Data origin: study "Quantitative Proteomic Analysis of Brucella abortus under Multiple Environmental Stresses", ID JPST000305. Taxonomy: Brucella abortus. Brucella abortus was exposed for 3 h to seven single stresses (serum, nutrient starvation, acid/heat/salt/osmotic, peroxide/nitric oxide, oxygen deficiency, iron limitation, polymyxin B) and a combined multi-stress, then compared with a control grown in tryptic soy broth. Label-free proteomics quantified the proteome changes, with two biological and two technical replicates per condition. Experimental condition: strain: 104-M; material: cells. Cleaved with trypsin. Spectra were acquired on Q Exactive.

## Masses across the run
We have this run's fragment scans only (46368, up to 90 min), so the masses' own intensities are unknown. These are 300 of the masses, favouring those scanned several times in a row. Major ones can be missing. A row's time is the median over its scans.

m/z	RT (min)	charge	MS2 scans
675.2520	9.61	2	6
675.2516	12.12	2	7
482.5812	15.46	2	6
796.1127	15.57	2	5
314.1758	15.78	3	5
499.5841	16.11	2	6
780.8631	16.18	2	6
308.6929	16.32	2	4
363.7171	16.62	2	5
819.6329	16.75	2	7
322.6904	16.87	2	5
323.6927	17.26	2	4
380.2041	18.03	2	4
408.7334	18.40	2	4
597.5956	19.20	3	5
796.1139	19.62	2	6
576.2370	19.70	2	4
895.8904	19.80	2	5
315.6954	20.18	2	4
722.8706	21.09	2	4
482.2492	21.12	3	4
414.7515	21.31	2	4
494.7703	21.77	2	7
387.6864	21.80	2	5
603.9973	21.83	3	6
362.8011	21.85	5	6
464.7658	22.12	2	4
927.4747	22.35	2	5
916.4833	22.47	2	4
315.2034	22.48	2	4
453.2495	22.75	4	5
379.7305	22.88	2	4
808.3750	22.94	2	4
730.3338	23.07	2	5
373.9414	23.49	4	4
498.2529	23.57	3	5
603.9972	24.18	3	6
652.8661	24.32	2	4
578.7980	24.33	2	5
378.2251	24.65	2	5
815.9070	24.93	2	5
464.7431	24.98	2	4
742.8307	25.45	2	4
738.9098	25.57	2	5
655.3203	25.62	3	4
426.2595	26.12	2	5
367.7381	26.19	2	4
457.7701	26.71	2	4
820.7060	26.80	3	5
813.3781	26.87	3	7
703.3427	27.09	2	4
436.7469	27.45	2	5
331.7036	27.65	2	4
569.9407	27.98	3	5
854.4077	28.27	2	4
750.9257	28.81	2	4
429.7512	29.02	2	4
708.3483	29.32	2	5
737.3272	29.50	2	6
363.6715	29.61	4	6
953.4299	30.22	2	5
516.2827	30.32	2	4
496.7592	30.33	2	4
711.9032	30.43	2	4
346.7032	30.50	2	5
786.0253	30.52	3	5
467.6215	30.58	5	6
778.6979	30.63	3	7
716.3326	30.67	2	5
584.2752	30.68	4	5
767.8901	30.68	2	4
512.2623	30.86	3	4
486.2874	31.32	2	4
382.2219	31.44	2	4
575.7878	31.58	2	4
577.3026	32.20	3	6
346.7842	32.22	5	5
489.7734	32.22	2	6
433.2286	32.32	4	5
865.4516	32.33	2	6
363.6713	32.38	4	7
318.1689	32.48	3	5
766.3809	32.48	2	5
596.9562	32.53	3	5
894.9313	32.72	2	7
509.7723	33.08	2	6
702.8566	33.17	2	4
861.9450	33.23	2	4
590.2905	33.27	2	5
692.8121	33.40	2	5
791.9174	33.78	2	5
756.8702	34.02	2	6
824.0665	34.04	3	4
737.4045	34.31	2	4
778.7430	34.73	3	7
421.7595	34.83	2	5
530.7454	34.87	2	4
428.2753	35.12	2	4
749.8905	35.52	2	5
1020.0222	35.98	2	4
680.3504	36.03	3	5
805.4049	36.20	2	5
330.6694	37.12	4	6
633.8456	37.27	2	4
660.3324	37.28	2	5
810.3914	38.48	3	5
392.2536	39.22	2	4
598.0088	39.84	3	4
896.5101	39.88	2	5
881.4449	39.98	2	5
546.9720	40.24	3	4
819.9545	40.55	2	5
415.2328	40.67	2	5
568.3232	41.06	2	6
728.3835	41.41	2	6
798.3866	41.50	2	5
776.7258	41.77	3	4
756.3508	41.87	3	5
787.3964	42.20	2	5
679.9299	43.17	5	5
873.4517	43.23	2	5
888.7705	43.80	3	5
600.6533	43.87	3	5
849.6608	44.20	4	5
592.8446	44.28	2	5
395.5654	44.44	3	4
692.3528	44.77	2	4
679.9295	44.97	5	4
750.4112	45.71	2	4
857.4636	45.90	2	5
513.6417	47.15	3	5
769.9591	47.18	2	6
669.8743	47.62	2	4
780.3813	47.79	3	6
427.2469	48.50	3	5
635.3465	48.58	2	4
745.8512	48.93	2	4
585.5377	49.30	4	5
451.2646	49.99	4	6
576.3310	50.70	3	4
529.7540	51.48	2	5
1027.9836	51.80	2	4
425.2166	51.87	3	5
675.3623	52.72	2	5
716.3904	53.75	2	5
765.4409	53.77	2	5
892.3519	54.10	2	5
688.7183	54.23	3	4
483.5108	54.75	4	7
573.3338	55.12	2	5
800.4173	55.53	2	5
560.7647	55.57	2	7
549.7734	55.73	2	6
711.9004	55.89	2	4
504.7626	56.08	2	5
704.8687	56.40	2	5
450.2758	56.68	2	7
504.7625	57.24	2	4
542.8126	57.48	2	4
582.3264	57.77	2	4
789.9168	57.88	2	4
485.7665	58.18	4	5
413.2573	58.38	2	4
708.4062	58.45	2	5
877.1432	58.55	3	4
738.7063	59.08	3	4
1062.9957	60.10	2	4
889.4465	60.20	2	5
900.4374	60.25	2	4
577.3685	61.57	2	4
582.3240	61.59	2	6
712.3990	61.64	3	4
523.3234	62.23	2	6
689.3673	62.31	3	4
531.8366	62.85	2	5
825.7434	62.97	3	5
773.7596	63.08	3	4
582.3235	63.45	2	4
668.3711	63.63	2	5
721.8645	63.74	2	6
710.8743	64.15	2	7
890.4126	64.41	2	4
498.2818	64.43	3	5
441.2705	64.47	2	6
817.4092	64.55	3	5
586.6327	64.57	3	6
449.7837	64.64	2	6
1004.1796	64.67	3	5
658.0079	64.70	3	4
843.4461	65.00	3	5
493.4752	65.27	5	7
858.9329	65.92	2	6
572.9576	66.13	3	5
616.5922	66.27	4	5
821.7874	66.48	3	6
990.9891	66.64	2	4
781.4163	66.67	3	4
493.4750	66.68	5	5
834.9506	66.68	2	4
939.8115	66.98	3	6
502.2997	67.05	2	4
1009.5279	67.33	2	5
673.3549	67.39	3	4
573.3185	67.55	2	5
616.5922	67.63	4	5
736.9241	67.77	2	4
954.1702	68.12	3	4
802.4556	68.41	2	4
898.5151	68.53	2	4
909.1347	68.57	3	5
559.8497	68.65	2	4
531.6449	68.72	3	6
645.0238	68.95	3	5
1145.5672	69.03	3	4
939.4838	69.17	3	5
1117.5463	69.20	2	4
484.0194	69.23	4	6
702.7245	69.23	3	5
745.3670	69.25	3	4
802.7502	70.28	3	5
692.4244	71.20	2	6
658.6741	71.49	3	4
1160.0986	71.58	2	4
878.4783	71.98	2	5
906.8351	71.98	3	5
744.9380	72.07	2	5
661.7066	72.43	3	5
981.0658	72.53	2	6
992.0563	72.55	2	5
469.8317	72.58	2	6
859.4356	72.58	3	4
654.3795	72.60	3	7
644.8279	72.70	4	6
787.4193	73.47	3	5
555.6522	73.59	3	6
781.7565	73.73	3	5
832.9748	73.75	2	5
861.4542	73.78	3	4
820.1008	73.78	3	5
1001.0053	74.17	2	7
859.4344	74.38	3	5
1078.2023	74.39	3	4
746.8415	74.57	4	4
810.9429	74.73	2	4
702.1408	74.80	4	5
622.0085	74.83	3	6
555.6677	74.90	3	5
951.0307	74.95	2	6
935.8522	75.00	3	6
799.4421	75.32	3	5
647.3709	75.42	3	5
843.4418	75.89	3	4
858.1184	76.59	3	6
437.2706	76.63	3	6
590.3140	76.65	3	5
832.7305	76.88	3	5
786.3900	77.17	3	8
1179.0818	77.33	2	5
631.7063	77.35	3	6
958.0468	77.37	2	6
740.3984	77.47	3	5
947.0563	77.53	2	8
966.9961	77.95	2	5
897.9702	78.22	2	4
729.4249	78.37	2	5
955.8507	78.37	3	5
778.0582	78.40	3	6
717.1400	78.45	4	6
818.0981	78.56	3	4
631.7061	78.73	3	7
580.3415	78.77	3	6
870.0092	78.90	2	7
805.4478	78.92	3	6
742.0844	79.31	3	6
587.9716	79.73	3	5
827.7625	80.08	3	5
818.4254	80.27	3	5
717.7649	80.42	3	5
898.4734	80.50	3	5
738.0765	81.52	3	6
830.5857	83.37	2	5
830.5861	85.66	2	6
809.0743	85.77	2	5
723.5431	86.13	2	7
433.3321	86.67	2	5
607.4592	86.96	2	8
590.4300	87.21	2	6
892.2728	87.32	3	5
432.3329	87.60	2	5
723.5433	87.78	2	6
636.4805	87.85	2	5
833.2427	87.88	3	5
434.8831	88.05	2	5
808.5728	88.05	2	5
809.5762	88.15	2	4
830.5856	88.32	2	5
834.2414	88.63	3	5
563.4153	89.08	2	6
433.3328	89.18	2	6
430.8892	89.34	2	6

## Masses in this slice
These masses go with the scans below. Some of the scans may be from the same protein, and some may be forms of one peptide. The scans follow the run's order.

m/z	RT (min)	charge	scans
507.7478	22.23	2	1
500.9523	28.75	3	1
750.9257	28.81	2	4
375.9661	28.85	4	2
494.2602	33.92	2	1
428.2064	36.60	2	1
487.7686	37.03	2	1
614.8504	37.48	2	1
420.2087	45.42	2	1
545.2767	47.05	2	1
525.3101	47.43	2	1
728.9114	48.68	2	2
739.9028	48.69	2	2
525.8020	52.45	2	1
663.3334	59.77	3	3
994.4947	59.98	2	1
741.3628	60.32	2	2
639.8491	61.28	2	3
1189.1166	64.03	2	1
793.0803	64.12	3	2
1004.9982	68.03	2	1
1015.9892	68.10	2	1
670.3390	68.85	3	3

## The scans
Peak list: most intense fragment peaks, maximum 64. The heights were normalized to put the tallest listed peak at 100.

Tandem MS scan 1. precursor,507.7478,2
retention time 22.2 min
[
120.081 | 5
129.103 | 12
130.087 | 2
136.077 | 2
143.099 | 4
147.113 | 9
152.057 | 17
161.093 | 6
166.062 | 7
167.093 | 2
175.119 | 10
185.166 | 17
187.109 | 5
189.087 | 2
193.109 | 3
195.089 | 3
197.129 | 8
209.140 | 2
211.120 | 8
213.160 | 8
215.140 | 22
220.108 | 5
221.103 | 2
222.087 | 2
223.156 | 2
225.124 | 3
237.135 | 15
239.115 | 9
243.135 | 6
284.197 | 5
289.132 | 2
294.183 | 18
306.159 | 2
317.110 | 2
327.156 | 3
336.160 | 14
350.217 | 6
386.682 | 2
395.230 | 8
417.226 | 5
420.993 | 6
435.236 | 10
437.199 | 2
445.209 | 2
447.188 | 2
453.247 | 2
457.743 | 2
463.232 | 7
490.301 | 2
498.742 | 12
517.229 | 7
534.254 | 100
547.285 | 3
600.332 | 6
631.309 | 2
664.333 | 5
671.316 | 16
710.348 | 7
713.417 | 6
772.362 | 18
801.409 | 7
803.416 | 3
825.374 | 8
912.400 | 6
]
Explained peaks:
- 175.119: y1 +R
- 306.159: y2 +M
- 437.199: y3 +M
- 534.254: y4 +P
- 671.316: y5 +H
- 336.160: y5(2+)
- 772.362: y6 +T
- 386.682: y6(2+)
- 243.135: b2 +EL
- 289.132: y2-NH3
- 517.229: y4-NH3
- 225.124: b2-H2O
- 463.232: b4-H2O
- 215.140: a2
- 498.742: precursor-H2O(2+)
- 211.120: internal TH-CO
- 221.103: internal TH-H2O
- 239.115: internal TH
Assignment: ELTHPMMR, probability 99%
Protein: 3-oxoacyl-[acyl-carrier-protein] reductase (fabG, Q57EQ9)

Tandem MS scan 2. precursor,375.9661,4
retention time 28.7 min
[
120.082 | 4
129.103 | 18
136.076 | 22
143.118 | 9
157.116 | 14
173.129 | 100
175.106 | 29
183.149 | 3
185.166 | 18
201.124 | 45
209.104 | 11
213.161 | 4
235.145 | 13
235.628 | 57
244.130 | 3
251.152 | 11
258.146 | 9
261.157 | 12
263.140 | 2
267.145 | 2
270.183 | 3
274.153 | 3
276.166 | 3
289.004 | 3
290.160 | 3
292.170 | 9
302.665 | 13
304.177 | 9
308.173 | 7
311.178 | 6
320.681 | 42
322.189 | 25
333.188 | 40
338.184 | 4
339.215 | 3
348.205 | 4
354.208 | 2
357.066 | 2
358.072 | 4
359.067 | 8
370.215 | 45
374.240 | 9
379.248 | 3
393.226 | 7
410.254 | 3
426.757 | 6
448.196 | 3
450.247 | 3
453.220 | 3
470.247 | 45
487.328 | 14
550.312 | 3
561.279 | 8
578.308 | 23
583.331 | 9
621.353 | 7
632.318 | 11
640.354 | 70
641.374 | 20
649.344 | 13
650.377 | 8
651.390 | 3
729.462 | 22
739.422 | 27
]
Explained peaks:
- 276.166: y2 +TR
- 333.188: y3 +G
- 470.247: y4 +H
- 235.628: y4(2+)
- 583.331: y5 +L
- 292.170: y5(2+)
- 640.354: y6 +G
- 320.681: y6(2+)
- 739.422: y7 +V
- 370.215: y7(2+)
- 426.757: y8(2+) +I
- 322.189: b3 +ALH
- 393.226: b4 +A
- 578.308: b6 +QG
- 649.344: b7 +A
- 453.220: y4-NH3
- 304.177: b3-H2O
- 561.279: b6-NH3
- 632.318: b7-NH3
- 550.312: a6
- 621.353: a7
- 185.166: internal IV-CO
- 209.104: internal HA
- 213.161: internal IV
- 251.152: internal LH
- 270.183: internal IVG
- 308.173: internal GLH
- 450.247: internal LHAQ
Assignment: ALHAQGAIVGLHGTR, probability 99%
Protein: 3-oxoacyl-[acyl-carrier-protein] reductase (fabG, Q57EQ9)

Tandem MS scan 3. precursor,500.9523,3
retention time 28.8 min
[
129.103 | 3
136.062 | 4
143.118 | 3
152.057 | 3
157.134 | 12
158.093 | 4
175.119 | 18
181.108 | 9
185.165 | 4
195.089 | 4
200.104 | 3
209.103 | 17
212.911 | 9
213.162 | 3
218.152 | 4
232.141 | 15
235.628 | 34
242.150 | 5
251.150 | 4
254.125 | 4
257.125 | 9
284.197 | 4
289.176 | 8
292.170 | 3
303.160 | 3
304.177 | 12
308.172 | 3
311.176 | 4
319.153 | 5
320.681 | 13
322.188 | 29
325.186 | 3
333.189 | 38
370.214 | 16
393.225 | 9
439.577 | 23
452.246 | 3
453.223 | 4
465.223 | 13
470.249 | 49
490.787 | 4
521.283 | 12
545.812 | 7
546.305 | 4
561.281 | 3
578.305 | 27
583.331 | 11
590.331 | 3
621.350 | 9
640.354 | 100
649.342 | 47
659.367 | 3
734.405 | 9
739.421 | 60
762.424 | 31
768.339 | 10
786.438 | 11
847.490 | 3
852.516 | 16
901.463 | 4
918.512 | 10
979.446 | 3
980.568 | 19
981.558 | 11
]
Same neutral mass as scan 2, in a different charge state and at about the same time. Shared peaks include scan 2's y4, y4(2+), y5, y5(2+), y6, y6(2+), y7 and y7(2+).
Explained peaks:
- 175.119: y1 +R
- 333.189: y3 +GT
- 470.249: y4 +H
- 235.628: y4(2+)
- 583.331: y5 +L
- 292.170: y5(2+)
- 640.354: y6 +G
- 320.681: y6(2+)
- 739.421: y7 +V
- 370.214: y7(2+)
- 980.568: y10 +GAI
- 490.787: y10(2+)
- 590.331: y12(2+) +AQ
- 439.577: y13(3+) +H
- 322.188: b3 +ALH
- 393.225: b4 +A
- 521.283: b5 +Q
- 578.305: b6 +G
- 649.342: b7 +A
- 762.424: b8 +I
- 918.512: b10 +VG
- 158.093: y1-NH3
- 453.223: y4-NH3
- 545.812: y11-H2O(2+)
- 546.305: y11-NH3(2+)
- 304.177: b3-H2O
- 561.281: b6-NH3
- 157.134: a2
- 621.350: a7
- 181.108: internal HA-CO
- 185.165: internal IV-CO
- 195.089: internal HG
- 200.104: internal AQ
- 209.103: internal HA
- 213.162: internal IV
- 242.150: internal GAI
- 251.150: internal LH
- 257.125: internal AQG
- 284.197: internal AIV
- 308.172: internal GLH
Assignment: ALHAQGAIVGLHGTR, probability 99%
Protein: 3-oxoacyl-[acyl-carrier-protein] reductase (fabG, Q57EQ9)

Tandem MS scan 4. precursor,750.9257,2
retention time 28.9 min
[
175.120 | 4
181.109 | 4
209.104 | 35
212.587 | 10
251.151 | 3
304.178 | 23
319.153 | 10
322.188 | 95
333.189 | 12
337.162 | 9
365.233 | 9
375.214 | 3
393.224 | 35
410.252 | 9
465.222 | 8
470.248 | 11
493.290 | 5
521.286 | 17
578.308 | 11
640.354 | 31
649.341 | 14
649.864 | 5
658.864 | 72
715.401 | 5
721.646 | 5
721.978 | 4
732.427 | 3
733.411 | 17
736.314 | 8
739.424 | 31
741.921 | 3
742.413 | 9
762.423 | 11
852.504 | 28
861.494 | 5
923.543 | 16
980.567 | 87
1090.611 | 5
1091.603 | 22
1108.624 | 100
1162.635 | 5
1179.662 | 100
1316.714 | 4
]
Same neutral mass as scan 2, in a different charge state and at about the same time. Shared peaks include that scan's b3, b4, b6, b7, y3, y4, y6 and y7.
Explained peaks:
- 175.120: y1 +R
- 333.189: y3 +GT
- 470.248: y4 +H
- 640.354: y6 +GL
- 739.424: y7 +V
- 852.504: y8 +I
- 923.543: y9 +A
- 980.567: y10 +G
- 1108.624: y11 +Q
- 1179.662: y12 +A
- 1316.714: y13 +H
- 658.864: y13(2+)
- 715.401: y14(2+) +L
- 322.188: b3 +ALH
- 393.224: b4 +A
- 521.286: b5 +Q
- 578.308: b6 +G
- 649.341: b7 +A
- 762.423: b8 +I
- 861.494: b9 +V
- 1090.611: y11-H2O
- 1091.603: y11-NH3
- 1162.635: y12-NH3
- 649.864: y13-H2O(2+)
- 304.178: b3-H2O
- 375.214: b4-H2O
- 365.233: a4
- 493.290: a5
- 741.921: precursor-H2O(2+)
- 742.413: precursor-NH3(2+)
- 181.109: internal HA-CO
- 209.104: internal HA
- 251.151: internal LH
- 337.162: internal HAQ
Assignment: ALHAQGAIVGLHGTR, probability 99%
Protein: 3-oxoacyl-[acyl-carrier-protein] reductase (fabG, Q57EQ9)

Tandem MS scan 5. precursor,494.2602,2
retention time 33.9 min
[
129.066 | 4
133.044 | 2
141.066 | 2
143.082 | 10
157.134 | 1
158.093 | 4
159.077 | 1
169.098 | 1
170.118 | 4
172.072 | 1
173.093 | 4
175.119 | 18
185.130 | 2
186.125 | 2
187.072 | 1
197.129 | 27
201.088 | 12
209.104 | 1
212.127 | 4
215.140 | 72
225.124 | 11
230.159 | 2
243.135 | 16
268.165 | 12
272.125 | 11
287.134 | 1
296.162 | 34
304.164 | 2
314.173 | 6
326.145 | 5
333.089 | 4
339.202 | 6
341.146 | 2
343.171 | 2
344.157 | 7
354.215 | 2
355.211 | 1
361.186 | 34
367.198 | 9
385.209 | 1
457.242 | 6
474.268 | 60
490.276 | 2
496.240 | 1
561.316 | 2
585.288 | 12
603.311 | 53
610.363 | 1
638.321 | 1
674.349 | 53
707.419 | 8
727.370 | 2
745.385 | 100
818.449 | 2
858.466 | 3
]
Explained peaks:
- 175.119: y1 +R
- 304.164: y2 +E
- 361.186: y3 +G
- 474.268: y4 +L
- 603.311: y5 +E
- 674.349: y6 +A
- 745.385: y7 +A
- 858.466: y8 +L
- 243.135: b2 +EL
- 314.173: b3 +A
- 385.209: b4 +A
- 158.093: y1-NH3
- 287.134: y2-NH3
- 343.171: y3-H2O
- 344.157: y3-NH3
- 457.242: y4-NH3
- 727.370: y7-H2O
- 225.124: b2-H2O
- 296.162: b3-H2O
- 367.198: b4-H2O
- 496.240: b5-H2O
- 215.140: a2
- 143.082: internal AA
- 157.134: internal LA-CO
- 159.077: internal GE-CO
- 173.093: internal AE-CO
- 185.130: internal LA
- 187.072: internal GE
- 201.088: internal AE
- 272.125: internal AAE
Assignment: ELAAELGER, probability 99%
Protein: 3-oxoacyl-[acyl-carrier-protein] reductase (fabG, Q57EQ9)

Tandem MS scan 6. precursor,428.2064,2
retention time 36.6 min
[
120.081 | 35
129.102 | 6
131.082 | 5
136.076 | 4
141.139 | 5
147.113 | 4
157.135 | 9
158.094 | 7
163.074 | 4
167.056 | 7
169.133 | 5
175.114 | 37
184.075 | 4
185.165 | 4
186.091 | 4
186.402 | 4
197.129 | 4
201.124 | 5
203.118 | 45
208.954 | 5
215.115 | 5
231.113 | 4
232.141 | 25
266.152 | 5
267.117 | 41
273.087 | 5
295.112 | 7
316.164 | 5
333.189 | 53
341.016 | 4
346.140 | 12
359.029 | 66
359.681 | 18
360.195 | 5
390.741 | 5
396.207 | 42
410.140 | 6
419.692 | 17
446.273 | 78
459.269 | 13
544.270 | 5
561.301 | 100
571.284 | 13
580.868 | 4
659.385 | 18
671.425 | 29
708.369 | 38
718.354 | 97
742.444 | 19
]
Explained peaks:
- 232.141: y2 +GR
- 333.189: y3 +T
- 446.273: y4 +L
- 561.301: y5 +D
- 708.369: y6 +F
- 295.112: b2 +M[Oxidation]F
- 410.140: b3 +D
- 158.094: y1-NH3
- 215.115: y2-NH3
- 316.164: y3-NH3
- 544.270: y5-NH3
- 231.113: b2-CH4SO
- 346.140: b3-CH4SO
- 267.117: a2
- 396.207: precursor-CH4SO(2+)
- 419.692: precursor-NH3(2+)
- 120.081: imm. F
Assignment: M[Oxidation]FDLTGR, probability 99%
Protein: 3-oxoacyl-[acyl-carrier-protein] reductase (fabG, Q57EQ9)

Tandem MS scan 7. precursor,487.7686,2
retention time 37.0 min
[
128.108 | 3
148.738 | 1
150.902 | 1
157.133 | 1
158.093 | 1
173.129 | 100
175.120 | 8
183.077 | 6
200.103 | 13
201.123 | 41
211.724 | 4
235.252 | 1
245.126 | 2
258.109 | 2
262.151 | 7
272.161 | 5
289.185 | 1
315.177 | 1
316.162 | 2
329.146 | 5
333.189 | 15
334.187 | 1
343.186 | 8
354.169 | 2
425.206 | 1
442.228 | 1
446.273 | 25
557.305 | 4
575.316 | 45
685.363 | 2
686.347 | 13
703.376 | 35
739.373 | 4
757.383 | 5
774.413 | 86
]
Explained peaks:
- 175.120: y1 +R
- 262.151: y2 +S
- 333.189: y3 +A
- 446.273: y4 +I
- 575.316: y5 +E
- 703.376: y6 +Q
- 774.413: y7 +A
- 201.123: b2 +SL
- 272.161: b3 +A
- 158.093: y1-NH3
- 245.126: y2-NH3
- 315.177: y3-H2O
- 316.162: y3-NH3
- 557.305: y5-H2O
- 685.363: y6-H2O
- 686.347: y6-NH3
- 343.186: y6-H2O(2+)
- 757.383: y7-NH3
- 173.129: a2
- 200.103: internal AQ
- 258.109: internal QE
- 329.146: internal AQE
- 442.228: internal LAQE
Assignment: SLAQEIASR, probability 99%
Protein: 3-oxoacyl-[acyl-carrier-protein] reductase (fabG, Q57EQ9)

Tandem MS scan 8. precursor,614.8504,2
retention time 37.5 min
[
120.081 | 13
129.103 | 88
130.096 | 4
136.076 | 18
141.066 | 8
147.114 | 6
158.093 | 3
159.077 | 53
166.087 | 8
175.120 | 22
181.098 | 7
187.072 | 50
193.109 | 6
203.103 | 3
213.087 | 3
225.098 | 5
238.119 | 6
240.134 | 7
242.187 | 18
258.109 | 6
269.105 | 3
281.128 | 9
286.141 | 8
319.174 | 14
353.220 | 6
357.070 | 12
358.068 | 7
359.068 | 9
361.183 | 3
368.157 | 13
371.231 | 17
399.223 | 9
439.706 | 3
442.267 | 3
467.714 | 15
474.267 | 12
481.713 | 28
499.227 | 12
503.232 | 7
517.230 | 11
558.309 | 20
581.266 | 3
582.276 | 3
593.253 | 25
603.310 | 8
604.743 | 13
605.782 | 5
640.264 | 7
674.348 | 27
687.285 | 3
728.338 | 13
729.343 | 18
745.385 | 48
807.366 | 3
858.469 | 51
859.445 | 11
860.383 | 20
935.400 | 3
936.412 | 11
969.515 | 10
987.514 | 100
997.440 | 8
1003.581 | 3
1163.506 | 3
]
Against scan 5, this peptide measures about 241.18 Da heavier. The peaks in common include that scan's y1, y3, y4, y5, y6, y7 and y8.
Explained peaks:
- 175.120: y1 +R
- 361.183: y3 +GE
- 474.267: y4 +L
- 603.310: y5 +E
- 674.348: y6 +A
- 745.385: y7 +A
- 858.469: y8 +L
- 987.514: y9 +E
- 558.309: y10(2+) +K
- 242.187: b2 +LK
- 371.231: b3 +E
- 158.093: y1-NH3
- 353.220: b3-H2O
- 442.267: internal KELA
Assignment: LKELAAELGER, probability 99%
Protein: 3-oxoacyl-[acyl-carrier-protein] reductase (fabG, Q57EQ9)
Probably mixed in: TEHMFFDGSR (2+), giving y3 319.174, b3 368.157, y5 581.266, y6 728.338

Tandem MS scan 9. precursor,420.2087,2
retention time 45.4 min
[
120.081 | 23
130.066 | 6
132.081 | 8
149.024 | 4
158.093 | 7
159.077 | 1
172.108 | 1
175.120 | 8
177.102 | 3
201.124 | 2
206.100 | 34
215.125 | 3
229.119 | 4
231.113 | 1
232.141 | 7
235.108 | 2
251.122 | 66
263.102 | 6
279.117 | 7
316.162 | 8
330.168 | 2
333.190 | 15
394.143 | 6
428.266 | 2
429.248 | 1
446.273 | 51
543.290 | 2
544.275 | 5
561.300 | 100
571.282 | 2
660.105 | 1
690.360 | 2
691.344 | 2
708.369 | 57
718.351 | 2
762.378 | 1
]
Against scan 6, the neutral mass is about 16.00 Da lighter. Shared peaks include that scan's y2, y3, y4, y5 and y6. Moved by the same mass: that scan's b2 to 279.117, b3 to 394.143.
Explained peaks:
- 175.120: y1 +R
- 232.141: y2 +G
- 333.190: y3 +T
- 446.273: y4 +L
- 561.300: y5 +D
- 708.369: y6 +F
- 279.117: b2 +MF
- 394.143: b3 +D
- 158.093: y1-NH3
- 316.162: y3-NH3
- 428.266: y4-H2O
- 429.248: y4-NH3
- 215.125: y4-NH3(2+)
- 543.290: y5-H2O
- 544.275: y5-NH3
- 690.360: y6-H2O
- 691.344: y6-NH3
- 251.122: a2
- 159.077: internal TG
- 201.124: internal DL-CO
- 229.119: internal DL
- 235.108: internal FD-CO
- 263.102: internal FD
- 330.168: internal DLT
- 120.081: imm. F
Assignment: MFDLTGR, probability 99%
Protein: 3-oxoacyl-[acyl-carrier-protein] reductase (fabG, Q57EQ9)

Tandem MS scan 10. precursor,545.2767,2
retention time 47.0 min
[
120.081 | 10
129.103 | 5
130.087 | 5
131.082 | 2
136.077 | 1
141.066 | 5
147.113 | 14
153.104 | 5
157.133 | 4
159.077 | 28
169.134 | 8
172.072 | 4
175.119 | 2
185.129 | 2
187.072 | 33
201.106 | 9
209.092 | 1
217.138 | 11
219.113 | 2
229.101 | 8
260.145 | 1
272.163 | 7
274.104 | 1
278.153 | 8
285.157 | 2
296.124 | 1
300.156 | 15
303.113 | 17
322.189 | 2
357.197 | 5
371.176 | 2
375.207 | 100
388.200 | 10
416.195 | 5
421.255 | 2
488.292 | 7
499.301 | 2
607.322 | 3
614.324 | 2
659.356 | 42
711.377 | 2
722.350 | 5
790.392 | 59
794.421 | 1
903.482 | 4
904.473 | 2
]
Explained peaks:
- 147.113: y1 +K
- 278.153: y2 +M
- 375.207: y3 +P
- 488.292: y4 +I
- 659.356: y6 +GN
- 790.392: y7 +M
- 903.482: y8 +I
- 187.072: b2 +DA
- 300.156: b3 +I
- 129.103: y1-H2O
- 130.087: y1-NH3
- 260.145: y2-H2O
- 357.197: y3-H2O
- 159.077: a2
- 272.163: a3
- 157.133: internal AI-CO
- 172.072: internal GN
- 185.129: internal AI
- 201.106: internal PM-CO
- 229.101: internal PM
- 285.157: internal GNI
- 303.113: internal MGN
- 416.195: internal IMGN
Assignment: DAIMGNIPMK, probability 99%
Protein: 3-oxoacyl-[acyl-carrier-protein] reductase (fabG, Q57EQ9)

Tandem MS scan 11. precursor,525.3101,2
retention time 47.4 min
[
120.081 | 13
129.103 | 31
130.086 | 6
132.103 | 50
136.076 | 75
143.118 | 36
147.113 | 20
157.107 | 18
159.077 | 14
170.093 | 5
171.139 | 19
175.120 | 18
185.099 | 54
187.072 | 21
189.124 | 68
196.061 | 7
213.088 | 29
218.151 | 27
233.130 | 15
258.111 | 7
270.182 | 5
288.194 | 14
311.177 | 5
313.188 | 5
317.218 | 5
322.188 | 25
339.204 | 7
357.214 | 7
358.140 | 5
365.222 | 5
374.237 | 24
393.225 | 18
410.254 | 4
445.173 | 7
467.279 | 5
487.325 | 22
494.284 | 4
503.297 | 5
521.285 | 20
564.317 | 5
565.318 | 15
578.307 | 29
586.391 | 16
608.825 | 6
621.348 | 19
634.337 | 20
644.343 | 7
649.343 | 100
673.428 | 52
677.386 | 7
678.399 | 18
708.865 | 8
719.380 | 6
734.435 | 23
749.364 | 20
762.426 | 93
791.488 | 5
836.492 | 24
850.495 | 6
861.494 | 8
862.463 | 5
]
Relative to scan 3, the neutral mass is about 451.23 Da lighter. Shared peaks include that scan's b3, b4, b5, b6, b7 and b8. Shifted by that mass: that scan's y5 to 132.103 (y1 here), y6 to 189.124 (y2 here), y7 to 288.194 (y3 here).
Explained peaks:
- 132.103: y1 +L
- 189.124: y2 +G
- 288.194: y3 +V
- 322.188: b3 +ALH
- 393.225: b4 +A
- 521.285: b5 +Q
- 578.307: b6 +G
- 649.343: b7 +A
- 762.426: b8 +I
- 861.494: b9 +V
- 270.182: y3-H2O
- 621.348: a7
- 734.435: a8
Assignment: ALHAQGAIVGL, probability 99%
Protein: 3-oxoacyl-[acyl-carrier-protein] reductase (fabG, Q57EQ9)

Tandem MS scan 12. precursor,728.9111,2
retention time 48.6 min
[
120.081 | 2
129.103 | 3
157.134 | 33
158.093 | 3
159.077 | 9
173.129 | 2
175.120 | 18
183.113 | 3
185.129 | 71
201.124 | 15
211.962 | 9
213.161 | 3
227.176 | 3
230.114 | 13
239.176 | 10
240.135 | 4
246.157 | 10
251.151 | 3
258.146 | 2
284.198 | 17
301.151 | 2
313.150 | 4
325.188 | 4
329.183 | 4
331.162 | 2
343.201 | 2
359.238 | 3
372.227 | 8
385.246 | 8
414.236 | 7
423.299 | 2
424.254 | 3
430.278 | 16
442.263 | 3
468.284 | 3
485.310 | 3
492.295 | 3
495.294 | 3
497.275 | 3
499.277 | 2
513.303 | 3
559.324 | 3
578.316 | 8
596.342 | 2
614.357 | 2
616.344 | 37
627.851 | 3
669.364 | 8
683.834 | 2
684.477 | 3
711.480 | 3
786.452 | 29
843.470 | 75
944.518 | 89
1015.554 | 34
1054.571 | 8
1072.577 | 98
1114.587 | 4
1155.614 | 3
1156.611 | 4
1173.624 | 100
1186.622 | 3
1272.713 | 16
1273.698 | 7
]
Explained peaks:
- 175.120: y1 +R
- 246.157: y2 +A
- 359.238: y3 +I
- 430.278: y4 +A
- 559.324: y5 +E
- 616.344: y6 +G
- 786.452: y8 +GL
- 843.470: y9 +G
- 944.518: y10 +T
- 1015.554: y11 +A
- 1072.577: y12 +G
- 1173.624: y13 +T
- 185.129: b2 +AL
- 284.198: b3 +V
- 385.246: b4 +T
- 442.263: b5 +G
- 513.303: b6 +A
- 614.357: b7 +T
- 158.093: y1-NH3
- 499.277: y11-H2O(2+)
- 1054.571: y12-H2O
- 1155.614: y13-H2O
- 578.316: y13-H2O(2+)
- 627.851: y14-H2O(2+)
- 424.254: b5-H2O
- 495.294: b6-H2O
- 596.342: b7-H2O
- 157.134: a2
- 485.310: a6
- 159.077: internal TG
- 173.129: internal VT-CO
- 183.113: internal VT-H2O
- 201.124: internal VT
- 213.161: internal LV
- 230.114: internal TGA
- 240.135: internal VTG-H2O
- 258.146: internal VTG
- 329.183: internal VTGA
- 331.162: internal TGAT
- 1156.611: y13-H2O isotope
Assignment: ALVTGATGGLGEAIAR, probability 99%
Protein: 3-oxoacyl-[acyl-carrier-protein] reductase (fabG, Q57EQ9)

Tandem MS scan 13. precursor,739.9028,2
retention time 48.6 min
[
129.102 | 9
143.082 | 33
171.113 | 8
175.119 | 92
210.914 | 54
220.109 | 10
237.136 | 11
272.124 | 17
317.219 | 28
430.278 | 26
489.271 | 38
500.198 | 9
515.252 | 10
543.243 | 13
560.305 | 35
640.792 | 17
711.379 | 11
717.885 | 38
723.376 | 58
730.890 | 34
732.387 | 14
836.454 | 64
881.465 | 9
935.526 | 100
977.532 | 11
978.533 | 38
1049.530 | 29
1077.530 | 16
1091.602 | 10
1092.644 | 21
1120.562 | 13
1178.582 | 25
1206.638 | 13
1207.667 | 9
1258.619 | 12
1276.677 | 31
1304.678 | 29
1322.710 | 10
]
Explained peaks: no assignments
Assignment: unknown

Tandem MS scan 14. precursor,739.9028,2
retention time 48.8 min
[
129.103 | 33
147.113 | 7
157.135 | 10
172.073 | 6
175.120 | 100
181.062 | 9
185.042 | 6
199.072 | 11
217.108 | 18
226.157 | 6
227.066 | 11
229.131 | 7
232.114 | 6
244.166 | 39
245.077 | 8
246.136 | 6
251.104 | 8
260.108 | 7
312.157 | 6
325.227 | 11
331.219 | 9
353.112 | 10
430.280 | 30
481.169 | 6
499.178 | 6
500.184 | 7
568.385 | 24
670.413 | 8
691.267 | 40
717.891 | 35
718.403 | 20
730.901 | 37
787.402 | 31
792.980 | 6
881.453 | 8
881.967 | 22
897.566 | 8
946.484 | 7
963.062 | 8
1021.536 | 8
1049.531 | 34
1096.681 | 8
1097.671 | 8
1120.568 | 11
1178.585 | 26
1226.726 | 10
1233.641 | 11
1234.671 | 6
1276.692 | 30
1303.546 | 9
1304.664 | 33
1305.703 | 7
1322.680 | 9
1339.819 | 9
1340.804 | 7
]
Explained peaks: no assignments
Assignment: unassigned

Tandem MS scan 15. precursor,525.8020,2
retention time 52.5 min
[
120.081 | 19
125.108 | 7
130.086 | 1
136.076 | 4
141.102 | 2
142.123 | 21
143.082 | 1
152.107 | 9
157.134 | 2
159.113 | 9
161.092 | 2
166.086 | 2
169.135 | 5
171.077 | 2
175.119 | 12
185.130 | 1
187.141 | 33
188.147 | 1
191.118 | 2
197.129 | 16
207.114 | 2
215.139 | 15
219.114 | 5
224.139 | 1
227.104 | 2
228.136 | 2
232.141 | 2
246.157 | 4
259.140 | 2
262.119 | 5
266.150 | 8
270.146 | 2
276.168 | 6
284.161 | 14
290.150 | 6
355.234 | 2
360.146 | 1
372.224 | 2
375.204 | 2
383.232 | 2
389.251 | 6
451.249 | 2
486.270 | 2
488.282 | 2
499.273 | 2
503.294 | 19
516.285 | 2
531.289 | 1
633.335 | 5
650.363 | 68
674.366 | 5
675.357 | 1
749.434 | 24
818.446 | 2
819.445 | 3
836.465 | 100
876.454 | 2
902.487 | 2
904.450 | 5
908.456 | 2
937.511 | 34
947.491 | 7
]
Explained peaks:
- 175.119: y1 +R
- 276.168: y2 +T
- 389.251: y3 +L
- 503.294: y4 +N
- 650.363: y5 +F
- 749.434: y6 +V
- 836.465: y7 +S
- 937.511: y8 +T
- 215.139: b2 +LT
- 259.140: y2-NH3
- 372.224: y3-NH3
- 486.270: y4-NH3
- 633.335: y5-NH3
- 818.446: y7-H2O
- 819.445: y7-NH3
- 197.129: b2-H2O
- 284.161: b3-H2O
- 383.232: b4-H2O
- 228.136: internal NL
- 262.119: internal FN
- 375.204: internal FNL
- 120.081: imm. F
Assignment: LTSVFNLTR, probability 99%
Protein: 3-oxoacyl-[acyl-carrier-protein] reductase (fabG, Q57EQ9)

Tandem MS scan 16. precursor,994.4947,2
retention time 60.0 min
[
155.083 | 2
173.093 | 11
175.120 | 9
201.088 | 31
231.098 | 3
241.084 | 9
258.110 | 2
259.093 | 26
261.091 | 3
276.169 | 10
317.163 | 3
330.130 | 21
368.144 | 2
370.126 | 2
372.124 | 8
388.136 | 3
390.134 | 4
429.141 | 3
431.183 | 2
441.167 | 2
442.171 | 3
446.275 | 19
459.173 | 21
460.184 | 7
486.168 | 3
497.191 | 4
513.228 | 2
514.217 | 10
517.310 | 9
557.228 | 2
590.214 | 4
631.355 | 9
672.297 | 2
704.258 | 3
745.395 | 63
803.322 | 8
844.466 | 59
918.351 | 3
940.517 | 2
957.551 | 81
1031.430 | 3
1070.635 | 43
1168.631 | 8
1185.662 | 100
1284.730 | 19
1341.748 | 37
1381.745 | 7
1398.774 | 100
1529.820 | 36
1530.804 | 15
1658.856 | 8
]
Explained peaks:
- 175.120: y1 +R
- 276.169: y2 +T
- 446.275: y4 +GI
- 517.310: y5 +A
- 631.355: y6 +N
- 745.395: y7 +N
- 844.466: y8 +V
- 957.551: y9 +L
- 1070.635: y10 +I
- 1185.662: y11 +D
- 1284.730: y12 +V
- 1341.748: y13 +G
- 1398.774: y14 +G
- 1529.820: y15 +M
- 1658.856: y16 +E
- 201.088: b2 +AE
- 330.130: b3 +E
- 459.173: b4 +E
- 590.214: b5 +M
- 704.258: b7 +GG
- 803.322: b8 +V
- 918.351: b9 +D
- 1031.430: b10 +I
- 940.517: y9-NH3
- 1168.631: y11-NH3
- 1381.745: y14-NH3
- 441.167: b4-H2O
- 173.093: a2
- 231.098: internal EE-CO
- 241.084: internal EE-H2O
- 259.093: internal EE
- 261.091: internal EM
- 370.126: internal EEE-H2O
- 372.124: internal EEM-H2O
- 388.136: internal EEE
- 390.134: internal EEM
Assignment: AEEEMGGVDILVNNAGITR, probability 99%
Protein: 3-oxoacyl-[acyl-carrier-protein] reductase (fabG, Q57EQ9)

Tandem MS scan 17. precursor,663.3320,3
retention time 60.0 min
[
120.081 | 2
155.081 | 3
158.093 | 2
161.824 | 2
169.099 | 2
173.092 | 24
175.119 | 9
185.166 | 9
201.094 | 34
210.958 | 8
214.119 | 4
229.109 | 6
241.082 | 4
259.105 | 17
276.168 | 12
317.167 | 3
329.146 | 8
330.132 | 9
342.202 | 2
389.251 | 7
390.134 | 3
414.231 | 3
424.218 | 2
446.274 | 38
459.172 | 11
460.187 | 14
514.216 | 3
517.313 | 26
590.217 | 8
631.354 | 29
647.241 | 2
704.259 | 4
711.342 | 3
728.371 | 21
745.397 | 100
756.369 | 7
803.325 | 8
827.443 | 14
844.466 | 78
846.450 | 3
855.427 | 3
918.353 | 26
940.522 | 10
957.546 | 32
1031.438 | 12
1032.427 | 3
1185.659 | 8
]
The same neutral mass as scan 16, at another charge and at about the same time. Recurring here: that scan's y2, y4, y5, y6, y7, y8, y9 and y11.
Explained peaks:
- 175.119: y1 +R
- 276.168: y2 +T
- 389.251: y3 +I
- 446.274: y4 +G
- 517.313: y5 +A
- 631.354: y6 +N
- 745.397: y7 +N
- 844.466: y8 +V
- 957.546: y9 +L
- 1185.659: y11 +DI
- 330.132: b3 +AEE
- 459.172: b4 +E
- 590.217: b5 +M
- 647.241: b6 +G
- 704.259: b7 +G
- 803.325: b8 +V
- 918.353: b9 +D
- 1031.438: b10 +I
- 158.093: y1-NH3
- 728.371: y7-NH3
- 827.443: y8-NH3
- 940.522: y9-NH3
- 173.092: a2
- 214.119: internal VN
- 329.146: internal GGVD
- 342.202: internal DIL
- 390.134: internal EEM
Assignment: AEEEMGGVDILVNNAGITR, probability 99%
Protein: 3-oxoacyl-[acyl-carrier-protein] reductase (fabG, Q57EQ9)

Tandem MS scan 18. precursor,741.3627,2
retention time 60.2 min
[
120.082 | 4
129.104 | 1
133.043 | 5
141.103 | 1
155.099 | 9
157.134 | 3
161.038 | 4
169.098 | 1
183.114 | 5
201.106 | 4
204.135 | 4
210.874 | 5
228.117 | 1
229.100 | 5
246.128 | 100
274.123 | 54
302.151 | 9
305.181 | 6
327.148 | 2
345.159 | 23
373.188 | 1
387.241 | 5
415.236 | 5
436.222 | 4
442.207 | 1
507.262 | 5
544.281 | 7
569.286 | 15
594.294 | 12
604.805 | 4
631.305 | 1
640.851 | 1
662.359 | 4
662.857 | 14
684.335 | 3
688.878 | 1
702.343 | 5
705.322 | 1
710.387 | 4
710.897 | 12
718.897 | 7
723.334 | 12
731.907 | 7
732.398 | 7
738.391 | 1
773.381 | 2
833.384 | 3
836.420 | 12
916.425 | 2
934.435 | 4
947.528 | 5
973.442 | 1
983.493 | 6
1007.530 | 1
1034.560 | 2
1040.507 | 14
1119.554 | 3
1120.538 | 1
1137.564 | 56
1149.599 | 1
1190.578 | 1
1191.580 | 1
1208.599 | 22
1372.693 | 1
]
Explained peaks:
- 204.135: y2 +GK
- 305.181: y3 +T
- 436.222: y4 +M
- 507.262: y5 +A
- 594.294: y6 +S
- 723.334: y7 +E
- 836.420: y8 +I
- 983.493: y9 +F
- 1040.507: y10 +G
- 1137.564: y11 +P
- 569.286: y11(2+)
- 1208.599: y12 +A
- 604.805: y12(2+)
- 274.123: b2 +C[Carbamidomethyl]I
- 345.159: b3 +A
- 442.207: b4 +P
- 129.104: y1-H2O
- 705.322: y7-H2O
- 1119.554: y11-H2O
- 1120.538: y11-NH3
- 1190.578: y12-H2O
- 1191.580: y12-NH3
- 327.148: b3-H2O
- 133.043: a1
- 246.128: a2
- 141.103: internal AP-CO
- 169.098: internal AP
- 302.151: internal PGF
- 373.188: internal APGF
- 415.236: internal PGFI
- 544.281: internal PGFIE
- 120.082: imm. F
Assignment: C[Carbamidomethyl]IAPGFIESAMTGK, probability 99%
Protein: 3-oxoacyl-[acyl-carrier-protein] reductase (fabG, Q57EQ9)

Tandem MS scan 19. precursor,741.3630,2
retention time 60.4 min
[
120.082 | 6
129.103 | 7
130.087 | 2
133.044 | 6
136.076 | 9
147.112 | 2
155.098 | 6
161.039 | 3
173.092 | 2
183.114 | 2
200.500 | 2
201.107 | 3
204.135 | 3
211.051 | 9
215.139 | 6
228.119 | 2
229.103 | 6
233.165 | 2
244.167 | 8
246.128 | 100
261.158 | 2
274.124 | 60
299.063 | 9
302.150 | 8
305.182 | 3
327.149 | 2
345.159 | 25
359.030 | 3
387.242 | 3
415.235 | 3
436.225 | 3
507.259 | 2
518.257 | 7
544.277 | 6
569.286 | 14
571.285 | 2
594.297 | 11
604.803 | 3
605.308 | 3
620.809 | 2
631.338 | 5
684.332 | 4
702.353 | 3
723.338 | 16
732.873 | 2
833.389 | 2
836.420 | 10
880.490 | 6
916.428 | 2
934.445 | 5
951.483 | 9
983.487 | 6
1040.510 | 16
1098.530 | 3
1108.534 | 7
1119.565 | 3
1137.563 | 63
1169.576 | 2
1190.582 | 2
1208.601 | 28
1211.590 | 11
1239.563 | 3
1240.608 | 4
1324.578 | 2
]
The same precursor as scan 18 and at about the same time. Recurring here: scan 18's y7, y8, y9, y10, y11, y11(2+), y12 and y12(2+).
Explained peaks:
- 147.112: y1 +K
- 204.135: y2 +G
- 305.182: y3 +T
- 436.225: y4 +M
- 507.259: y5 +A
- 594.297: y6 +S
- 723.338: y7 +E
- 836.420: y8 +I
- 983.487: y9 +F
- 1040.510: y10 +G
- 1137.563: y11 +P
- 569.286: y11(2+)
- 1208.601: y12 +A
- 604.803: y12(2+)
- 274.124: b2 +C[Carbamidomethyl]I
- 345.159: b3 +A
- 129.103: y1-H2O
- 130.087: y1-NH3
- 1119.565: y11-H2O
- 1190.582: y12-H2O
- 327.149: b3-H2O
- 133.044: a1
- 246.128: a2
- 233.165: internal FI-CO
- 261.158: internal FI
- 302.150: internal PGF
- 415.235: internal PGFI
- 544.277: internal PGFIE
- 120.082: imm. F
- 605.308: y12(2+) isotope
Assignment: C[Carbamidomethyl]IAPGFIESAMTGK, probability 99%
Protein: 3-oxoacyl-[acyl-carrier-protein] reductase (fabG, Q57EQ9)

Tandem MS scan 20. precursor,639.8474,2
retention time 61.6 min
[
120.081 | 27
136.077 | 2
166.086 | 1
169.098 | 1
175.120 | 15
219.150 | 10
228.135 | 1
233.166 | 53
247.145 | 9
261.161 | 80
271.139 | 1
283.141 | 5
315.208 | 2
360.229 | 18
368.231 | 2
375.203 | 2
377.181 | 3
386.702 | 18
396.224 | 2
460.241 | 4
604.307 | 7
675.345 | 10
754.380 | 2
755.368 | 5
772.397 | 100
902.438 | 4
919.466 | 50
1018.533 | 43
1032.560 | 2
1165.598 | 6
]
Explained peaks:
- 175.120: y1 +R
- 377.181: y3 +SD
- 604.307: y5 +NL
- 675.345: y6 +A
- 772.397: y7 +P
- 386.702: y7(2+)
- 919.466: y8 +F
- 460.241: y8(2+)
- 1018.533: y9 +V
- 1165.598: y10 +F
- 261.161: b2 +IF
- 360.229: b3 +V
- 754.380: y7-H2O
- 755.368: y7-NH3
- 902.438: y8-NH3
- 233.166: a2
- 169.098: internal PA
- 219.150: internal FV-CO
- 228.135: internal NL
- 247.145: internal FV
- 283.141: internal PAN
- 396.224: internal PANL
- 120.081: imm. F
Assignment: IFVFPANLSDR, probability 99%
Protein: 3-oxoacyl-[acyl-carrier-protein] reductase (fabG, Q57EQ9)

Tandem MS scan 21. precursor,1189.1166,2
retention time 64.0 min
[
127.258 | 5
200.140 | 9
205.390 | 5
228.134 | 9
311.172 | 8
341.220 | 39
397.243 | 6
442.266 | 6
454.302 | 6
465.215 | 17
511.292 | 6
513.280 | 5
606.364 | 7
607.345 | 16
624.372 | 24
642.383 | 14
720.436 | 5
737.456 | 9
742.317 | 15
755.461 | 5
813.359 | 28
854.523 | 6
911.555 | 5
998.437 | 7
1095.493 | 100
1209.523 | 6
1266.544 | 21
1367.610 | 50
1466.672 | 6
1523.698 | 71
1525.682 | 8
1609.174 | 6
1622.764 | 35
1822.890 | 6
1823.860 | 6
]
Explained peaks:
- 465.215: y4
- 742.317: y6 +NY
- 813.359: y7 +A
- 998.437: y9 +GQ
- 1095.493: y10 +P
- 1209.523: y11 +N
- 1266.544: y12 +G
- 1367.610: y13 +T
- 1466.672: y14 +V
- 1523.698: y15 +G
- 1622.764: y16 +V
- 1822.890: y18 +SI
- 341.220: b3 +IIN
- 454.302: b4 +I
- 642.383: b6 +TS
- 755.461: b7 +I
- 854.523: b8 +V
- 911.555: b9 +G
- 624.372: b6-H2O
- 737.456: b7-H2O
- 200.140: internal IN-CO
- 228.134: internal IN
- 442.266: internal INIT
Assignment: IINITSIVGVTGNPGQANYC[Carbamidomethyl]ASK, probability 99%
Protein: 3-oxoacyl-[acyl-carrier-protein] reductase (fabG, Q57EQ9)

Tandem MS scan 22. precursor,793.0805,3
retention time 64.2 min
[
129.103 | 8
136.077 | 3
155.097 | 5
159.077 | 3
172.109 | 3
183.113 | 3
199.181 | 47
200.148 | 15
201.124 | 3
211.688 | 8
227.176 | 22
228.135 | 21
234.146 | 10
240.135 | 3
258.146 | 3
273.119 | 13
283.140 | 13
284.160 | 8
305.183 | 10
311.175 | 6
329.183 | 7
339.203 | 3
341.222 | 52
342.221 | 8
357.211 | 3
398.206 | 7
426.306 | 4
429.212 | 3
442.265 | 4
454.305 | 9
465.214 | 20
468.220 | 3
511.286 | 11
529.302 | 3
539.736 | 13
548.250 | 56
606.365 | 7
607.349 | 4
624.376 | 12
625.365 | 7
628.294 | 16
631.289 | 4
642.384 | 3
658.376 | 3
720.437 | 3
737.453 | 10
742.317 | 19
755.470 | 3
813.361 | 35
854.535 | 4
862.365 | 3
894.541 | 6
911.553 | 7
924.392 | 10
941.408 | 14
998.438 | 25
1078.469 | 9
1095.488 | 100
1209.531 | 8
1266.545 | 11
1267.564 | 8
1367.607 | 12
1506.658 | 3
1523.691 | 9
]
Same neutral mass as scan 21, in a different charge state and at about the same time. Shared peaks include that scan's y6, y7, y9, y10, y11, y12, y13 and y15.
Explained peaks:
- 234.146: y2 +SK
- 305.183: y3 +A
- 465.214: y4 +C[Carbamidomethyl]
- 742.317: y6 +NY
- 813.361: y7 +A
- 941.408: y8 +Q
- 998.438: y9 +G
- 1095.488: y10 +P
- 548.250: y10(2+)
- 1209.531: y11 +N
- 1266.545: y12 +G
- 1367.607: y13 +T
- 1523.691: y15 +GV
- 227.176: b2 +II
- 341.222: b3 +N
- 454.305: b4 +I
- 642.384: b6 +TS
- 755.470: b7 +I
- 854.535: b8 +V
- 911.553: b9 +G
- 129.103: y1-H2O
- 924.392: y8-NH3
- 1078.469: y10-NH3
- 539.736: y10-NH3(2+)
- 1506.658: y15-NH3
- 624.376: b6-H2O
- 625.365: b6-NH3
- 737.453: b7-H2O
- 894.541: b9-NH3
- 199.181: a2
- 426.306: a4
- 159.077: internal TG
- 183.113: internal SI-H2O
- 201.124: internal SI
- 228.135: internal IN
- 240.135: internal GVT-H2O
- 258.146: internal GVT
- 273.119: internal TGN
- 283.140: internal PGQ
- 311.175: internal NIT-H2O
- 329.183: internal NIT
- 442.265: internal INIT
- 468.220: internal PGQAN
- 631.289: internal PGQANY
- 136.077: imm. Y
Assignment: IINITSIVGVTGNPGQANYC[Carbamidomethyl]ASK, probability 99%
Protein: 3-oxoacyl-[acyl-carrier-protein] reductase (fabG, Q57EQ9)

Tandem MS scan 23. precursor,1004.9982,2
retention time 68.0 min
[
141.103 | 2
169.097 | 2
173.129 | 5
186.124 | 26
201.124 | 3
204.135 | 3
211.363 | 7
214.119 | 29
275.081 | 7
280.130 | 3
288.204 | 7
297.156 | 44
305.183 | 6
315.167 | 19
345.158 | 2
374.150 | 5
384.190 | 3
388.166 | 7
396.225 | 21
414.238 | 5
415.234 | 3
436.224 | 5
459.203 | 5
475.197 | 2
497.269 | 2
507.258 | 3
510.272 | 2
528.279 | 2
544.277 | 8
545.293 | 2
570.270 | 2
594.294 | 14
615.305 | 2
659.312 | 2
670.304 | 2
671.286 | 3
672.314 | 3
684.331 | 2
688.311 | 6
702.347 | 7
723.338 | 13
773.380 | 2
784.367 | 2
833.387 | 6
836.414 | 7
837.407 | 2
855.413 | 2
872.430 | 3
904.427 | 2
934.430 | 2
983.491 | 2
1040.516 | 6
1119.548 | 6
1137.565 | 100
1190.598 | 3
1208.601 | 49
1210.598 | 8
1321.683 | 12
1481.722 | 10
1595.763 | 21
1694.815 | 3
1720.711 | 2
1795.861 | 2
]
Against scan 19, the neutral mass is about 527.27 Da heavier. Shared peaks include scan 19's y5, y6, y7, y8, y9, y10, y11 and y12. Moved by the same mass: scan 19's b3 to 872.430 (b8 here).
Explained peaks:
- 204.135: y2 +GK
- 305.183: y3 +T
- 436.224: y4 +M
- 507.258: y5 +A
- 594.294: y6 +S
- 723.338: y7 +E
- 836.414: y8 +I
- 983.491: y9 +F
- 1040.516: y10 +G
- 1137.565: y11 +P
- 1208.601: y12 +A
- 1321.683: y13 +I
- 1481.722: y14 +C[Carbamidomethyl]
- 1595.763: y15 +N
- 1694.815: y16 +V
- 1795.861: y17 +T
- 214.119: b2 +NV
- 315.167: b3 +T
- 414.238: b4 +V
- 528.279: b5 +N
- 688.311: b6 +C[Carbamidomethyl]
- 872.430: b8 +IA
- 1119.548: y11-H2O
- 1190.598: y12-H2O
- 297.156: b3-H2O
- 396.225: b4-H2O
- 510.272: b5-H2O
- 670.304: b6-H2O
- 671.286: b6-NH3
- 784.367: b7-NH3
- 855.413: b8-NH3
- 186.124: a2
- 141.103: internal AP-CO
- 169.097: internal AP
- 173.129: internal VT-CO
- 201.124: internal VT
- 275.081: internal NC[Carbamidomethyl]
- 345.158: internal C[Carbamidomethyl]IA
- 374.150: internal VNC[Carbamidomethyl]
- 388.166: internal NC[Carbamidomethyl]I
- 415.234: internal PGFI
- 459.203: internal NC[Carbamidomethyl]IA
- 475.197: internal TVNC[Carbamidomethyl]
- 544.277: internal PGFIE
Assignment: NVTVNC[Carbamidomethyl]IAPGFIESAMTGK, probability 99%
Protein: 3-oxoacyl-[acyl-carrier-protein] reductase (fabG, Q57EQ9)

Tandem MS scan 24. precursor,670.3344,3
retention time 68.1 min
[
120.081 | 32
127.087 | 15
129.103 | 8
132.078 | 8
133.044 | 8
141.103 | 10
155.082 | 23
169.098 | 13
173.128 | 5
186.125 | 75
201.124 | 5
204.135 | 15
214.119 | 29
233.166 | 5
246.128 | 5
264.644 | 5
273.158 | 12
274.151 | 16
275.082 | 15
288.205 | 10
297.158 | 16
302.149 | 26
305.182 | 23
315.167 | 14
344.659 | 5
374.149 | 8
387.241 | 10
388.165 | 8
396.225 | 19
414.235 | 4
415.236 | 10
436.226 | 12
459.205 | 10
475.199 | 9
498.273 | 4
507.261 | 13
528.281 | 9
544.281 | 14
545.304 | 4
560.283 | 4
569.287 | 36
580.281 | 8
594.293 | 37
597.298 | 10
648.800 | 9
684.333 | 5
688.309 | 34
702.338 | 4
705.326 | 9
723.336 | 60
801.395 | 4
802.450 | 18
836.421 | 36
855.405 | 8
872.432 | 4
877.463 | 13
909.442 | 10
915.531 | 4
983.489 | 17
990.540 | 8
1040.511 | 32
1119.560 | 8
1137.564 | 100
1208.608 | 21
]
The same neutral mass as scan 23, in a different charge state and at about the same time. Recurring here: that scan's y5, y6, y7, y8, y9, y10, y11 and y12.
Explained peaks:
- 204.135: y2 +GK
- 305.182: y3 +T
- 436.226: y4 +M
- 507.261: y5 +A
- 594.293: y6 +S
- 723.336: y7 +E
- 836.421: y8 +I
- 983.489: y9 +F
- 1040.511: y10 +G
- 1137.564: y11 +P
- 569.287: y11(2+)
- 1208.608: y12 +A
- 214.119: b2 +NV
- 315.167: b3 +T
- 414.235: b4 +V
- 528.281: b5 +N
- 688.309: b6 +C[Carbamidomethyl]
- 801.395: b7 +I
- 872.432: b8 +A
- 129.103: y1-H2O
- 705.326: y7-H2O
- 1119.560: y11-H2O
- 560.283: y11-H2O(2+)
- 297.158: b3-H2O
- 396.225: b4-H2O
- 855.405: b8-NH3
- 186.125: a2
- 127.087: internal PG-CO
- 141.103: internal AP-CO
- 155.082: internal PG
- 169.098: internal AP
- 173.128: internal VT-CO
- 201.124: internal VT
- 275.082: internal NC[Carbamidomethyl]
- 302.149: internal PGF
- 374.149: internal VNC[Carbamidomethyl]
- 388.165: internal NC[Carbamidomethyl]I
- 415.236: internal PGFI
- 459.205: internal NC[Carbamidomethyl]IA
- 475.199: internal TVNC[Carbamidomethyl]
- 544.281: internal PGFIE
- 120.081: imm. F
- 133.044: imm. C(cam)
Assignment: NVTVNC[Carbamidomethyl]IAPGFIESAMTGK, probability 99%
Protein: 3-oxoacyl-[acyl-carrier-protein] reductase (fabG, Q57EQ9)

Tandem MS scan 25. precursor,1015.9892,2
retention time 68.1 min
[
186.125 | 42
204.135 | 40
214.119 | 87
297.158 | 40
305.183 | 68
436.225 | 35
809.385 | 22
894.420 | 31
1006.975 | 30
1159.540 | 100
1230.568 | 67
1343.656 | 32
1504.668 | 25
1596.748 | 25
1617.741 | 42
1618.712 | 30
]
Explained peaks:
- 204.135: y2 +GK
- 305.183: y3 +T
- 436.225: y4 +M
- 1159.540: y11
- 1230.568: y12 +A
- 1343.656: y13 +I
- 1617.741: y15 +NC[Carbamidomethyl]
- 809.385: y15(2+)
- 214.119: b2 +NV
- 297.158: b3-H2O
- 186.125: a2
- 1006.975: precursor-H2O(2+)
Assignment: NVTVNC[Carbamidomethyl]IAPGFIESAMTGK plus a sodium ion in place of a proton (+21.982 Da), site not determined, probability 40%
Protein: 3-oxoacyl-[acyl-carrier-protein] reductase (fabG, Q57EQ9), if the peptide is right

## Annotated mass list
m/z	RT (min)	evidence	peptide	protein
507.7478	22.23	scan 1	ELTHPMMR	fabG
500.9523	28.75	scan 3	ALHAQGAIVGLHGTR	fabG
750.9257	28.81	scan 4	ALHAQGAIVGLHGTR	fabG
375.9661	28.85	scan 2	ALHAQGAIVGLHGTR	fabG
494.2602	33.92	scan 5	ELAAELGER	fabG
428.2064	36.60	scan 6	M[Oxidation]FDLTGR	fabG
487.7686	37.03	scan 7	SLAQEIASR	fabG
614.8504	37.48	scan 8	LKELAAELGER	fabG
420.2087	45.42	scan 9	MFDLTGR	fabG
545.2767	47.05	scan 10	DAIMGNIPMK	fabG
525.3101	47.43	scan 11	ALHAQGAIVGL	fabG
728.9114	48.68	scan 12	ALVTGATGGLGEAIAR	fabG
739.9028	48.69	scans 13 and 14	unlabelled	-
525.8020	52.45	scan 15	LTSVFNLTR	fabG
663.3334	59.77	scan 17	AEEEMGGVDILVNNAGITR	fabG
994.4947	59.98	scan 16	AEEEMGGVDILVNNAGITR	fabG
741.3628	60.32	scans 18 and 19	C[Carbamidomethyl]IAPGFIESAMTGK	fabG
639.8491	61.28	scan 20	IFVFPANLSDR	fabG
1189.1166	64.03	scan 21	IINITSIVGVTGNPGQANYC[Carbamidomethyl]ASK	fabG
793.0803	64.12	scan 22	IINITSIVGVTGNPGQANYC[Carbamidomethyl]ASK	fabG
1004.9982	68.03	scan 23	NVTVNC[Carbamidomethyl]IAPGFIESAMTGK	fabG
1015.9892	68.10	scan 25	NVTVNC[Carbamidomethyl]IAPGFIESAMTGK + a sodium ion in place of a proton (+21.982 Da) (site open) (only a guess)	fabG, if the peptide is right
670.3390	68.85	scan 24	NVTVNC[Carbamidomethyl]IAPGFIESAMTGK	fabG

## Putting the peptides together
- Scans 1, 2, 3, 4, 5, 6, 7, 8, 9, 10, 11, 12, 15, 16, 17, 18, 19, 20, 21, 22, 23 and 24: 15 peptides of 3-oxoacyl-[acyl-carrier-protein] reductase (fabG, Q57EQ9). These scans cover residues 1-7, 9-39, 43-64, 74-92, 112-128, 134-156, 165-192 and 199-208 of its 245 residues. Scan 25 may belong here too.